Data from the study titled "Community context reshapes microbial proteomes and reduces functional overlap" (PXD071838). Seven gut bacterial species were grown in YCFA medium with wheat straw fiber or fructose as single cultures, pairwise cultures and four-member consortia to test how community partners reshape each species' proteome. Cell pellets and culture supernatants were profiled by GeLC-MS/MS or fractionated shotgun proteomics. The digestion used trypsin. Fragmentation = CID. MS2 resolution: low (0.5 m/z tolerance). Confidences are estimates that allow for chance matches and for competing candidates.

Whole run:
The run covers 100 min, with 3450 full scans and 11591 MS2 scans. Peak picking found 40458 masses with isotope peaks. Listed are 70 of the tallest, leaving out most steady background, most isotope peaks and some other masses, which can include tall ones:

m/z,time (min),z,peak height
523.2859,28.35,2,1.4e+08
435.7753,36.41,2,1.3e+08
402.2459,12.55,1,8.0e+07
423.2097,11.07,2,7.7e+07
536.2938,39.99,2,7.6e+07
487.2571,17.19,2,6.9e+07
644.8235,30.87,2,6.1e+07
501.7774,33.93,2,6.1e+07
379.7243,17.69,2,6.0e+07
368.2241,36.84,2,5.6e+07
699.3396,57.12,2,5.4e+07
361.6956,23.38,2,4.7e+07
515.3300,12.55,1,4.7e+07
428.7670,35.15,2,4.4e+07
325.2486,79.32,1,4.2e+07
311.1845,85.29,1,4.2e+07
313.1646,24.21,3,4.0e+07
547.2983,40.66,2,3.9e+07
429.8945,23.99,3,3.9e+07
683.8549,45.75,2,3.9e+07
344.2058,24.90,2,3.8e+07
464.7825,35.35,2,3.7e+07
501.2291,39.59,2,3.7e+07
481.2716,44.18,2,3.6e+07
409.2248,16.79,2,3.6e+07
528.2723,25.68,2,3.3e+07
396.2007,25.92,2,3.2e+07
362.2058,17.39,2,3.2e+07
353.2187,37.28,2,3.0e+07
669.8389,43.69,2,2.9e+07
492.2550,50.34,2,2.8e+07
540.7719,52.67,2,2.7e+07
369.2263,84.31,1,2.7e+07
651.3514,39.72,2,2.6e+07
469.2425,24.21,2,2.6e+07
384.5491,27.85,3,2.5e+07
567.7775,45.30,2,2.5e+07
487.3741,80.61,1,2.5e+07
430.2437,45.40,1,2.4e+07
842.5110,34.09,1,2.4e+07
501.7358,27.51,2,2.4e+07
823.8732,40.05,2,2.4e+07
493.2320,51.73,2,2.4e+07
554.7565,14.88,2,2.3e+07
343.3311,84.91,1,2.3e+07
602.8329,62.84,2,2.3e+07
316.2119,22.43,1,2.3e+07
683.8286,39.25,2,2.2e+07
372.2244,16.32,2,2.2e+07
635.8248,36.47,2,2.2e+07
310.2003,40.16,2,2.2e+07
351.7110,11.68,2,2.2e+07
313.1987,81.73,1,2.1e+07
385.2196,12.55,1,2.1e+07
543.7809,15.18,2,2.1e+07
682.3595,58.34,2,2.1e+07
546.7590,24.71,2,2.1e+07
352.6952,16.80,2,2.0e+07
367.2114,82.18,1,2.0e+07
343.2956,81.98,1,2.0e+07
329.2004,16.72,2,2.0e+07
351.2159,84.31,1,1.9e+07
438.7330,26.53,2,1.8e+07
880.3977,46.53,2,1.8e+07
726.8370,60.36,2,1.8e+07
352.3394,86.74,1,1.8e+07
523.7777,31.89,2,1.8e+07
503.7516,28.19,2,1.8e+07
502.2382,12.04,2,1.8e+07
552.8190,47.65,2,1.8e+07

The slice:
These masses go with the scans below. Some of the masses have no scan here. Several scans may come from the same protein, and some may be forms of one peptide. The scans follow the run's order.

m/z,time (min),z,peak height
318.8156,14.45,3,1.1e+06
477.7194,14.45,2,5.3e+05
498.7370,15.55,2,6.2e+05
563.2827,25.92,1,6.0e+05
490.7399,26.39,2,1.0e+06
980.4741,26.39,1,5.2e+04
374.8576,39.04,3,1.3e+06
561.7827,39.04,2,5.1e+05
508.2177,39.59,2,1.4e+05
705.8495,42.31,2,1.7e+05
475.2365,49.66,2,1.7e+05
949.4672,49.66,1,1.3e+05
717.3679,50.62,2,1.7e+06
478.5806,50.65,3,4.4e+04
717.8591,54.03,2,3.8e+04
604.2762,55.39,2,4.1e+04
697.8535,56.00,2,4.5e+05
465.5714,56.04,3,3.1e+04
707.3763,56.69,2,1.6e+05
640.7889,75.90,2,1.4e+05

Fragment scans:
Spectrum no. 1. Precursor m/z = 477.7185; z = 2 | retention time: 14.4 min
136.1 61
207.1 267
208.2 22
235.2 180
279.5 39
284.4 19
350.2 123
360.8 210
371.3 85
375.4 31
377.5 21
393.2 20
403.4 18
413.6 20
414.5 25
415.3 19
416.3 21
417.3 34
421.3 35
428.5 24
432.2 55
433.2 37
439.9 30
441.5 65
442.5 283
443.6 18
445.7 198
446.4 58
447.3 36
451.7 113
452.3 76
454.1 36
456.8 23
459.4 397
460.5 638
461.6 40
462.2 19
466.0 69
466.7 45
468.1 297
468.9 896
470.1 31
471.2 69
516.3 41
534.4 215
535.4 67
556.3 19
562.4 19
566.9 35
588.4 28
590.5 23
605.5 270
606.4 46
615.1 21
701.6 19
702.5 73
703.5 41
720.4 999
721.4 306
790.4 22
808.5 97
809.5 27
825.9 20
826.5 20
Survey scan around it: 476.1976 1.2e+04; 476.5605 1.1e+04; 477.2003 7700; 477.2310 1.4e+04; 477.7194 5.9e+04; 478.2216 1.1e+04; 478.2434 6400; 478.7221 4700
Potential peptides:
#1 AYDAYSHK | 99%
Source protein: Cellobiose phosphorylase (SAMN02745229_03501, A0A1M6DC32, Butyrivibrio fibrisolvens)
Explained peaks: immonium Y at 136.1, a2 at 207.1, b2 at 235.2, b3 at 350.2, y6(2+) at 360.8, y3 at 371.3, b4 at 421.3, y7(2+) at 442.5, p-18(2+) at 468.9, y4-18 at 516.3, y4 at 534.4, y4 13C at 535.4, y5-17 at 588.4, y5 at 605.5, y5 13C at 606.4, y6 at 720.4, y6 13C at 721.4, b7-18 at 790.4, b7 at 808.5, b7 13C at 809.5

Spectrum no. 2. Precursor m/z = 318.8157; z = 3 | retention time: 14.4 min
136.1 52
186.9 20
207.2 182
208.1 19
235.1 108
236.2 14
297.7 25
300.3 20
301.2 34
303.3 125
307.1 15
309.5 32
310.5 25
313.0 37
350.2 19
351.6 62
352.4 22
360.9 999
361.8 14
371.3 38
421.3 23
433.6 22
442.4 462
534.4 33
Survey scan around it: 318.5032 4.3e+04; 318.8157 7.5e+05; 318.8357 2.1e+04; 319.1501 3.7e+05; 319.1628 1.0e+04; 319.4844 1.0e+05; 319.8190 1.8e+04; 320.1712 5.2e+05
Same neutral mass as scan 1, in a different charge state and at about the same time. The peaks in common include that scan's b3, b4, y3, y4, y6(2+) and y7(2+).
Potential peptides:
#1 AYDAYSHK | 99%
Source protein: Cellobiose phosphorylase (SAMN02745229_03501, A0A1M6DC32, Butyrivibrio fibrisolvens)
Explained peaks: immonium Y at 136.1, a2 at 207.2, b2 or y6-18(3+) at 235.1, y5(2+) at 303.3, b3 at 350.2, y6(2+) at 360.9, y3 at 371.3, b4 at 421.3, y7(2+) at 442.4, y4 at 534.4

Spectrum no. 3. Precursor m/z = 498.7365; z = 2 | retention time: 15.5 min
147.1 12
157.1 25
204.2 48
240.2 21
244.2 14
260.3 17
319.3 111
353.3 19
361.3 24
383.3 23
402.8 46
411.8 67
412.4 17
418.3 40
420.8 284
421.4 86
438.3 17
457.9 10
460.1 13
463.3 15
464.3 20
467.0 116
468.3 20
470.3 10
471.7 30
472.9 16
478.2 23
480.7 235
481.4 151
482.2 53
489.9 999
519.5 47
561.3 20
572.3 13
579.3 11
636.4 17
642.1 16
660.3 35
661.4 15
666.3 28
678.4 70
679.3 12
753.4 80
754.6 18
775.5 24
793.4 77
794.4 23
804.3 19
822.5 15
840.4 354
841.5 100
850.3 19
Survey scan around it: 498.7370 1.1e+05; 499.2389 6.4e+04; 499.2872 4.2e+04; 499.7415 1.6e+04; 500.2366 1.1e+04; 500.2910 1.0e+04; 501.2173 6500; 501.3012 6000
Potential peptides:
#1 GVSSM[+15.9949]TVDGK | 99%
Source protein: Cellobiose phosphorylase (SAMN02745229_03501, A0A1M6DC32, Butyrivibrio fibrisolvens)
Explained peaks: b2 at 157.1, y2 at 204.2, y3 at 319.3, y8-18(2+) at 411.8, y4 at 418.3, y8(2+) at 420.8, b5 at 478.2, p-18(2+) at 489.9, y5 at 519.5, b7-18 at 660.3, b7-18 13C at 661.4, y6 at 666.3, b7 at 678.4, b7 13C at 679.3, y7 at 753.4, b8-18 at 775.5, b8 at 793.4, b8 13C at 794.4, y8 at 840.4, y8 13C at 841.5

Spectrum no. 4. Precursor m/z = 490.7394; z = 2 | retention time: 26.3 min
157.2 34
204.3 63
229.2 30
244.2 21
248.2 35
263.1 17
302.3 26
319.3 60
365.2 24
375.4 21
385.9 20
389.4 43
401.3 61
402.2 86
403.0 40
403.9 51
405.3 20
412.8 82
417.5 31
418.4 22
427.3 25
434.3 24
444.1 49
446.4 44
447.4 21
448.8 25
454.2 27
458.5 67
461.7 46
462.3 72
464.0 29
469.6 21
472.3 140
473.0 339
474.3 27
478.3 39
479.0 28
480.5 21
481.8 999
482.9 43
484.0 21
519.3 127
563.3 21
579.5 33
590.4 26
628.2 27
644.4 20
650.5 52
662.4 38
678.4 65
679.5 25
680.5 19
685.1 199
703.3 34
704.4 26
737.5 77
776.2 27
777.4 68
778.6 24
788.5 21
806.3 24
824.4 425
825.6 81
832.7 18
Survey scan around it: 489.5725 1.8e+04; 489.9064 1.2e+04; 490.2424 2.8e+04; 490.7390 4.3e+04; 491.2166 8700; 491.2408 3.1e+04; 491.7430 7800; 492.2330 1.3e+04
Against scan 3, the neutral mass is about 15.99 Da lighter. The peaks in common include scan 3's b2, y2, y3 and y5. Shifted by that mass: scan 3's b5 to 462.3, b7 to 662.4, b8 to 777.4, y6 to 650.5, y7 to 737.5.
Potential peptides:
#1 GVSSMTVDGK | 99%
Source protein: Cellobiose phosphorylase (SAMN02745229_03501, A0A1M6DC32, Butyrivibrio fibrisolvens)
Explained peaks: b2 at 157.2, y2 at 204.3, b3 at 244.2, y3-17 at 302.3, y3 at 319.3, y4-17 at 401.3, y8(2+) at 412.8, b5 at 462.3, p-18(2+) at 481.8, y5 at 519.3, b6 at 563.3, b7-18 at 644.4, y6 at 650.5, b7 at 662.4, y7 at 737.5, b8 at 777.4, b8 13C at 778.6, y8 at 824.4, y8 13C at 825.6

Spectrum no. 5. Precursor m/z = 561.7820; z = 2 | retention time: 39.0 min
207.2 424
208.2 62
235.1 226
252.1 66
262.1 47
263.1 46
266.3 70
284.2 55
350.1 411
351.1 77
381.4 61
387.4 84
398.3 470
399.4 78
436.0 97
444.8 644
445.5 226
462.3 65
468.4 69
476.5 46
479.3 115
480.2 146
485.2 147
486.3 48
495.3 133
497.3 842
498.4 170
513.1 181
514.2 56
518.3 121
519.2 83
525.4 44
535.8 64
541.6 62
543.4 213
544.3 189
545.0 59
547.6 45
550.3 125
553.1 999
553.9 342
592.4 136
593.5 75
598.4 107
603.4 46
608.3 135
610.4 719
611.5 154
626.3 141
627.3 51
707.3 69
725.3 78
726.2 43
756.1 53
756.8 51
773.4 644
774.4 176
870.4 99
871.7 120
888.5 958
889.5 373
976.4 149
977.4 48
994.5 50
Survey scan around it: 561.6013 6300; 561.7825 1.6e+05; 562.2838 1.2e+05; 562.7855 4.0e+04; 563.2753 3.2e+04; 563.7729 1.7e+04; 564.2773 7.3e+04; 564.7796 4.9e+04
Potential peptides:
#1 SFDYIVNHK | 99%
Source protein: Cellobiose phosphorylase (SAMN02745229_03501, A0A1M6DC32, Butyrivibrio fibrisolvens)
Explained peaks: a2 at 207.2, b2 at 235.1, y2 at 284.2, b3 at 350.1, b3 13C at 351.1, y6(2+) at 387.4, y3 at 398.3, y3 13C at 399.4, y7(2+) at 444.8, y4-18 at 479.3, b4-18 at 495.3, y4 at 497.3, y4 13C at 498.4, b4 at 513.1, b4 13C at 514.2, y8(2+) at 518.3, p-18(2+) at 553.1, b5-18 at 608.3, y5 at 610.4, y5 13C at 611.5, b5 at 626.3, b5 13C at 627.3, b6-18 at 707.3, b6 at 725.3, b6 13C at 726.2, y6 at 773.4, y6 13C at 774.4, y7-18 at 870.4, y7 at 888.5, y7 13C at 889.5, b8 at 976.4, b8 13C at 977.4

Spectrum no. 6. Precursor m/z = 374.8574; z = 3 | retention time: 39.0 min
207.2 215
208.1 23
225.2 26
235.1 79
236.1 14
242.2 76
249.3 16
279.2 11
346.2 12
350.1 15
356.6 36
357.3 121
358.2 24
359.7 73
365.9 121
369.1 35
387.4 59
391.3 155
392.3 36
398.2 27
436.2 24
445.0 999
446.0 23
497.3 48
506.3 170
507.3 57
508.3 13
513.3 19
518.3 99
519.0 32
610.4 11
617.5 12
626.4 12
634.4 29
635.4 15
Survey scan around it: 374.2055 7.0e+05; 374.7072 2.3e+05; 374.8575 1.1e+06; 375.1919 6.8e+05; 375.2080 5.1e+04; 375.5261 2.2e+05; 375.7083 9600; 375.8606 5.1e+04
The same neutral mass as scan 5, in a different charge state and at about the same time. Shared peaks include that scan's b2, y3, y4, y6(2+), y7(2+) and y8(2+).
Potential peptides:
#1 SFDYIVNHK | 99%
Source protein: Cellobiose phosphorylase (SAMN02745229_03501, A0A1M6DC32, Butyrivibrio fibrisolvens)
Explained peaks: a2 at 207.2, b2 at 235.1, y6(2+) at 387.4, y3 at 398.2, y7(2+) at 445.0, y4 at 497.3, y8(2+) at 518.3

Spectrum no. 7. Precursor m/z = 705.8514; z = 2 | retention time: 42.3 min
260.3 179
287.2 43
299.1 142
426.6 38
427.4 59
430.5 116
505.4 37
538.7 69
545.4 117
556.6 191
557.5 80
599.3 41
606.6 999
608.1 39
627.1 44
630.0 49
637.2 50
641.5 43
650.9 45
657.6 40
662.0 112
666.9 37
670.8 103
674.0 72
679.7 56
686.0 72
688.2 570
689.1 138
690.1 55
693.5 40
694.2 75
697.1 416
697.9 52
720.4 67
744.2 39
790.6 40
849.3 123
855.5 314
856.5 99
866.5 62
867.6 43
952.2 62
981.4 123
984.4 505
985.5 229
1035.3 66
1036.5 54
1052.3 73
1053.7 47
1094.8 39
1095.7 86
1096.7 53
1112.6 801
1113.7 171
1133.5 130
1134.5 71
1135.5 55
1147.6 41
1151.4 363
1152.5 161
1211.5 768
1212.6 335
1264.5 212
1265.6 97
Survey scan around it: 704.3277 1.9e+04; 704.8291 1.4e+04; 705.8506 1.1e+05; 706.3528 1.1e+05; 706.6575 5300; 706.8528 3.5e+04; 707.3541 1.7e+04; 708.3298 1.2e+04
Potential peptides:
#1 AQVQEM[+15.9949]YDAVLK | 99%
Source protein: Cellobiose phosphorylase (SAMN02745229_03501, A0A1M6DC32, Butyrivibrio fibrisolvens)
Explained peaks: y2 at 260.3, b3 at 299.1, b4 at 427.4, y4 at 430.5, y5 at 545.4, b5 or y9(2+) at 556.6, y10(2+) at 606.6, y11(2+) at 670.8, p-18(2+) at 697.1, b7-17 at 849.3, y7 at 855.5, y7 13C at 856.5, b7 at 866.5, b7 13C at 867.6, b8 at 981.4, y8 at 984.4, y8 13C at 985.5, b9-17 at 1035.3, b9-17 13C at 1036.5, b9 at 1052.3, y9-17 at 1095.7, y9-17 13C at 1096.7, y9 at 1112.6, y9 13C at 1113.7, b10-18 at 1133.5, b10 at 1151.4, b10 13C at 1152.5, y10 at 1211.5, y10 13C at 1212.6, b11 at 1264.5, b11 13C at 1265.6

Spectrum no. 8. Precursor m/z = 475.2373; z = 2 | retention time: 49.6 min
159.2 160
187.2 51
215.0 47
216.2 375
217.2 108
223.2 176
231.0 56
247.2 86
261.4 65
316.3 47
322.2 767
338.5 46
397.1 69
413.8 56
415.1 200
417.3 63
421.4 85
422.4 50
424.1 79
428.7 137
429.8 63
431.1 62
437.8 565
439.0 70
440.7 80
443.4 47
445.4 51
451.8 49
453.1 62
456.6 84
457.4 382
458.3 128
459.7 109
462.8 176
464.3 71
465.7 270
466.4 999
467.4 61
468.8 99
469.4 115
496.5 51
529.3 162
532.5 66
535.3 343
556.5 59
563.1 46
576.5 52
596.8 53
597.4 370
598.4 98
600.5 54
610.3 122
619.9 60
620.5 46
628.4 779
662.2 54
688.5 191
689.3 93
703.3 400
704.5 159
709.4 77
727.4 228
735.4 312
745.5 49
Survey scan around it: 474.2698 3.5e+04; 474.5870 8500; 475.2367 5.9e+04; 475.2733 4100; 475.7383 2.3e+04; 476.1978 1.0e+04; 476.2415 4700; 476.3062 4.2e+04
Potential peptides:
#1 DVTVNVVM[+15.9949]G | 99%
Source protein: Cellobiose phosphorylase (SAMN02745229_03501, A0A1M6DC32, Butyrivibrio fibrisolvens)
Explained peaks: a2 at 187.2, y2 at 223.2, b3 at 316.3, y3 at 322.2, b4 at 415.1, y4 at 421.4, p-18(2+) at 466.4, b5 at 529.3, y5 at 535.3, b6-18 at 610.3, b6 at 628.4, b7-18 at 709.4, b7 at 727.4, y7 at 735.4

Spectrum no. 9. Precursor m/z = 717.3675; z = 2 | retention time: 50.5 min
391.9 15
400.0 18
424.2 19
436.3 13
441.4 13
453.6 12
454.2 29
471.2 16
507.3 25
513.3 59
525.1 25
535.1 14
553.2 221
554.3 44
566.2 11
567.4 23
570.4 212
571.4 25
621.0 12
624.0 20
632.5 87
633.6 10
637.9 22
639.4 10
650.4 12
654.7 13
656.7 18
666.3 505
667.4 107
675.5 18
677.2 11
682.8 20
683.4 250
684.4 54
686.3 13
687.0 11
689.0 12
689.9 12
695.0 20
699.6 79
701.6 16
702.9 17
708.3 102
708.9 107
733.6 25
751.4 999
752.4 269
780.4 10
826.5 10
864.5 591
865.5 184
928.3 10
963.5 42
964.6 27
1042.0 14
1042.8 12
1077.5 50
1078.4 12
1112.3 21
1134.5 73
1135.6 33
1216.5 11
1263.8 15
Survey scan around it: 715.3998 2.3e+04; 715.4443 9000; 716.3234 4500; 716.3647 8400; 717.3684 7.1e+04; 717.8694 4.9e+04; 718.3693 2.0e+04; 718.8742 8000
Potential peptides:
#1 AVEGNVIPFDSSAK | 99%
Source protein: Cellobiose phosphorylase (SAMN02745229_03501, A0A1M6DC32, Butyrivibrio fibrisolvens)
Explained peaks: b5-17 at 454.2, y5 at 507.3, b6-17 at 553.2, b6-17 13C at 554.3, b6 at 570.4, b6 13C at 571.4, y12(2+) at 632.5, b7-17 at 666.3, b7-17 13C at 667.4, b7 at 683.4, b7 13C at 684.4, p-18(2+) at 708.3, y7 at 751.4, y7 13C at 752.4, y8 at 864.5, y8 13C at 865.5, y9 at 963.5, y9 13C at 964.6, y10 at 1077.5, y10 13C at 1078.4, y11 at 1134.5, y11 13C at 1135.6

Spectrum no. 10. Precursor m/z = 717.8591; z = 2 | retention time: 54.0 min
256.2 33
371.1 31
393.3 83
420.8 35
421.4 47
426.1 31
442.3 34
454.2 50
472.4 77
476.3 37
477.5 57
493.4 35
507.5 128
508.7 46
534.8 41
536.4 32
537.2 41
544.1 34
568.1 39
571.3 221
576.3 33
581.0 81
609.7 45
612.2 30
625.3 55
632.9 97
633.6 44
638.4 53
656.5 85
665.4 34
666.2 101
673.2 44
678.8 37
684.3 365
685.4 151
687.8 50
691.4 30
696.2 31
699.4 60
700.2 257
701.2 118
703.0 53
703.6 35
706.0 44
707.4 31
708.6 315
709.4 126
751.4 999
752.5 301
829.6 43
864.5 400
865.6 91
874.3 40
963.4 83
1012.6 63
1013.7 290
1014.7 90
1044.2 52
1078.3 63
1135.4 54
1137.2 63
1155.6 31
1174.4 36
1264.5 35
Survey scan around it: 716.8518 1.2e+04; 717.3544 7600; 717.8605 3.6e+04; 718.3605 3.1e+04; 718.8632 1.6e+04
Against scan 9, the neutral mass is about 0.98 Da heavier. Shared peaks include that scan's y5, y7, y8, y9 and y12(2+).
Potential peptides:
#1 AVEGN[+0.9840]VIPFDSSAK | 99%
Source protein: Cellobiose phosphorylase (SAMN02745229_03501, A0A1M6DC32, Butyrivibrio fibrisolvens)
Explained peaks: b5-18 at 454.2, b5 at 472.4, y5 at 507.5, y5 13C at 508.7, b6 at 571.3, y12(2+) at 632.9, a7 at 656.5, b7-18 at 666.2, b7 at 684.3, b7 13C at 685.4, p-18(2+) at 708.6, y7 at 751.4, y7 13C at 752.5, y8 at 864.5, y8 13C at 865.6, y9 at 963.4

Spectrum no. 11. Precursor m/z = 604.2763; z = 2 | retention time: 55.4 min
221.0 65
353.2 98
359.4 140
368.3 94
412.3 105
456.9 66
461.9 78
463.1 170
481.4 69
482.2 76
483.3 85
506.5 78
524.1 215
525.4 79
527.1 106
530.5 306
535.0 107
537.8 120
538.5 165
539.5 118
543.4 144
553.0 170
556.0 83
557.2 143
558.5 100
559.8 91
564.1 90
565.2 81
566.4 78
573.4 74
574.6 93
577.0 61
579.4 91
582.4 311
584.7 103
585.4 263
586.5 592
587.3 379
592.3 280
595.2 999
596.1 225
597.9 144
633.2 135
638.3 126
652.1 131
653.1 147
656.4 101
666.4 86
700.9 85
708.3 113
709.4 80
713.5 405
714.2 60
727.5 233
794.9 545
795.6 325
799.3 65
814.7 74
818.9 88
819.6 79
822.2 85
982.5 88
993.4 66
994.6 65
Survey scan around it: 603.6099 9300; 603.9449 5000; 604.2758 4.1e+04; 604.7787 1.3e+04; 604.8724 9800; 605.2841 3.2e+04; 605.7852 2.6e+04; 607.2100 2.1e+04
Potential peptides: no reliable match

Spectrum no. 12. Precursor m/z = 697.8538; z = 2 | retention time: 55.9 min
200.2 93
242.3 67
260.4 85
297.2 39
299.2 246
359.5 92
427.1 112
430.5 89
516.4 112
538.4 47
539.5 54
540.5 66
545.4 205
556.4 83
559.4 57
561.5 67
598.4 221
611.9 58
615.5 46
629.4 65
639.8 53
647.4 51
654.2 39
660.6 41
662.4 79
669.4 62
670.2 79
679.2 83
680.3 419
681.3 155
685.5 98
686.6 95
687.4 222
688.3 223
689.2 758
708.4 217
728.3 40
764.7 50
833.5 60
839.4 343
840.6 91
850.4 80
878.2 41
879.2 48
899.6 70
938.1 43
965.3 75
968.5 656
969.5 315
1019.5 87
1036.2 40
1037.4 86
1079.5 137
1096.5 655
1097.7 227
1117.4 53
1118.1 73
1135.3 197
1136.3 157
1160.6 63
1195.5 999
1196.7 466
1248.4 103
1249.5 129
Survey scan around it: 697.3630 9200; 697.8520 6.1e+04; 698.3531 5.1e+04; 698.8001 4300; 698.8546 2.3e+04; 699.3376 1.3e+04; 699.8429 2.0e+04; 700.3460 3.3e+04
Compared with scan 7, the neutral mass is about 16.00 Da lighter. Shared peaks include that scan's b3, b4, y2, y4 and y5. Shifted by that mass: that scan's b7 to 850.4, b8 to 965.3, b9 to 1036.2, b10 to 1135.3, b11 to 1248.4.
Potential peptides:
#1 AQVQEMYDAVLK | 99%
Source protein: Cellobiose phosphorylase (SAMN02745229_03501, A0A1M6DC32, Butyrivibrio fibrisolvens)
Explained peaks: b2 at 200.2, y2-18 at 242.3, y2 at 260.4, b3 at 299.2, b4 at 427.1, y4 at 430.5, b5-18 at 538.4, y5 at 545.4, b5 at 556.4, y10(2+) at 598.4, y11(2+) at 662.4, b6-18 at 669.4, b6-17 at 670.2, b6 at 687.4, p-18(2+) at 689.2, y6 at 708.4, b7-17 at 833.5, y7 at 839.4, b7 at 850.4, b8 at 965.3, y8 at 968.5, y8 13C at 969.5, b9-17 at 1019.5, b9 at 1036.2, y9-17 at 1079.5, y9 at 1096.5, y9 13C at 1097.7, b10-18 at 1117.4, b10 at 1135.3, b10 13C at 1136.3, y10 at 1195.5, y10 13C at 1196.7, b11 at 1248.4

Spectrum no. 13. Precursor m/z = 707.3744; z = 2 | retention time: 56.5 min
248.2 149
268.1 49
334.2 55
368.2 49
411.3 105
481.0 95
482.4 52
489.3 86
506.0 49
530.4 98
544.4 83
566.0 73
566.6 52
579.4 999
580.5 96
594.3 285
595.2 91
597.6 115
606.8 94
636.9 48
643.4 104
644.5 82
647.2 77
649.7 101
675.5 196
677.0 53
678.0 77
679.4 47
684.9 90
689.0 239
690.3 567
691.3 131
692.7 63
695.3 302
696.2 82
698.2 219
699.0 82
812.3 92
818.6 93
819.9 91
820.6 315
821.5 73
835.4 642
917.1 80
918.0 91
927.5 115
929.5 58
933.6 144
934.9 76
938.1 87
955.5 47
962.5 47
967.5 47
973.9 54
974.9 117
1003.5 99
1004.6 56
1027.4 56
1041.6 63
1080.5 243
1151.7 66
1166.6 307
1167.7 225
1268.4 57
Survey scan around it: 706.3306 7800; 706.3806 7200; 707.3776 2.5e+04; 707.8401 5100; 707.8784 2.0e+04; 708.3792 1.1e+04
Potential peptides:
#1 YGIM[+15.9949]ILQPAYTK | 99%
Source protein: Cellobiose phosphorylase (SAMN02745229_03501, A0A1M6DC32, Butyrivibrio fibrisolvens)
Explained peaks: y2 at 248.2, b3 at 334.2, y3 at 411.3, y4 at 482.4, y5 at 579.4, y5 13C at 580.5, b5 at 594.3, b5 13C at 595.2, y10(2+) at 597.6, a6 at 679.4, y6-17 or b6-17 at 690.3, p-18(2+) at 698.2, y7 at 820.6, y7 13C at 821.5, b7 at 835.4, y8 at 933.6, b9 at 1003.5, b9 13C at 1004.6, y9 at 1080.5, b10 at 1166.6, b10 13C at 1167.7

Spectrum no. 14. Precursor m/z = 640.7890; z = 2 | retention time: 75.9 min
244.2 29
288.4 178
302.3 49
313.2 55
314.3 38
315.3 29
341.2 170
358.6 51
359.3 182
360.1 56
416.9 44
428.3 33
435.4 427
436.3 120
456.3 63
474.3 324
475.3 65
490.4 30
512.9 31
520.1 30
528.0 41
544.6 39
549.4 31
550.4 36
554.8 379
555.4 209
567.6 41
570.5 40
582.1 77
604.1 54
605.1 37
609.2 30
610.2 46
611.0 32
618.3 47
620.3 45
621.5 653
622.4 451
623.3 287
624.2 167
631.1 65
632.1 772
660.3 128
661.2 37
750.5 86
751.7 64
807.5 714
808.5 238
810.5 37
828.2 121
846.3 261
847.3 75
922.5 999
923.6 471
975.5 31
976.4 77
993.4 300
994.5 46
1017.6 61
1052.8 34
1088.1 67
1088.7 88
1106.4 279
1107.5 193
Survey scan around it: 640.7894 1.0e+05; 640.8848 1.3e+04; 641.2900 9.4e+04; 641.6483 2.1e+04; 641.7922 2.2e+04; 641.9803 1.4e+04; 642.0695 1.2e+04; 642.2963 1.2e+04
Potential peptides:
#1 DGWDGEWFIR | 99%
Source protein: Cellobiose phosphorylase (SAMN02745229_03501, A0A1M6DC32, Butyrivibrio fibrisolvens)
Explained peaks: y2 at 288.4, b3-18 at 341.2, b3 at 359.3, y3 at 435.4, y3 13C at 436.3, b4-18 at 456.3, b4 at 474.3, b4 13C at 475.3, y8(2+) at 554.8, y4 at 621.5, p-18(2+) at 632.1, b6 at 660.3, b6 13C at 661.2, y5 at 750.5, y6 at 807.5, y6 13C at 808.5, b7 at 846.3, b7 13C at 847.3, y7 at 922.5, y7 13C at 923.6, b8-18 at 975.5, b8 at 993.4, b8 13C at 994.5

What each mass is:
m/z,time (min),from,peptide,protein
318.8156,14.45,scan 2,AYDAYSHK,Cellobiose phosphorylase (A0A1M6DC32)
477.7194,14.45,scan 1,AYDAYSHK,Cellobiose phosphorylase (A0A1M6DC32)
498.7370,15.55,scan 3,GVSSM[+15.9949]TVDGK,Cellobiose phosphorylase (A0A1M6DC32)
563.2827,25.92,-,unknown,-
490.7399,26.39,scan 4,GVSSMTVDGK,Cellobiose phosphorylase (A0A1M6DC32)
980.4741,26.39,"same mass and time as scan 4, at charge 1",GVSSMTVDGK,Cellobiose phosphorylase (A0A1M6DC32)
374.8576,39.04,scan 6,SFDYIVNHK,Cellobiose phosphorylase (A0A1M6DC32)
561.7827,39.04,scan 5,SFDYIVNHK,Cellobiose phosphorylase (A0A1M6DC32)
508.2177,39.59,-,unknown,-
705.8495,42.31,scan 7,AQVQEM[+15.9949]YDAVLK,Cellobiose phosphorylase (A0A1M6DC32)
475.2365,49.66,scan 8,DVTVNVVM[+15.9949]G,Cellobiose phosphorylase (A0A1M6DC32)
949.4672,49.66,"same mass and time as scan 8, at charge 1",DVTVNVVM[+15.9949]G,Cellobiose phosphorylase (A0A1M6DC32)
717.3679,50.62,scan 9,AVEGNVIPFDSSAK,Cellobiose phosphorylase (A0A1M6DC32)
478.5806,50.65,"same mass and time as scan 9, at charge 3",AVEGNVIPFDSSAK,Cellobiose phosphorylase (A0A1M6DC32)
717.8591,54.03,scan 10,AVEGN[+0.9840]VIPFDSSAK,Cellobiose phosphorylase (A0A1M6DC32)
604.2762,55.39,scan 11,unknown,-
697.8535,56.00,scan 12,AQVQEMYDAVLK,Cellobiose phosphorylase (A0A1M6DC32)
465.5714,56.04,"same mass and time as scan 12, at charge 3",AQVQEMYDAVLK,Cellobiose phosphorylase (A0A1M6DC32)
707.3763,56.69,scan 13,YGIM[+15.9949]ILQPAYTK,Cellobiose phosphorylase (A0A1M6DC32)
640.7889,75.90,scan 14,DGWDGEWFIR,Cellobiose phosphorylase (A0A1M6DC32)

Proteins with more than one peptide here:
- Scans 1, 2, 3, 4, 5, 6, 7, 8, 9, 10, 12, 13 and 14: 8 peptides of Cellobiose phosphorylase (SAMN02745229_03501, A0A1M6DC32, Butyrivibrio fibrisolvens). These scans cover residues 460-468, 543-572, 618-629 and 779-811 of its 811 residues.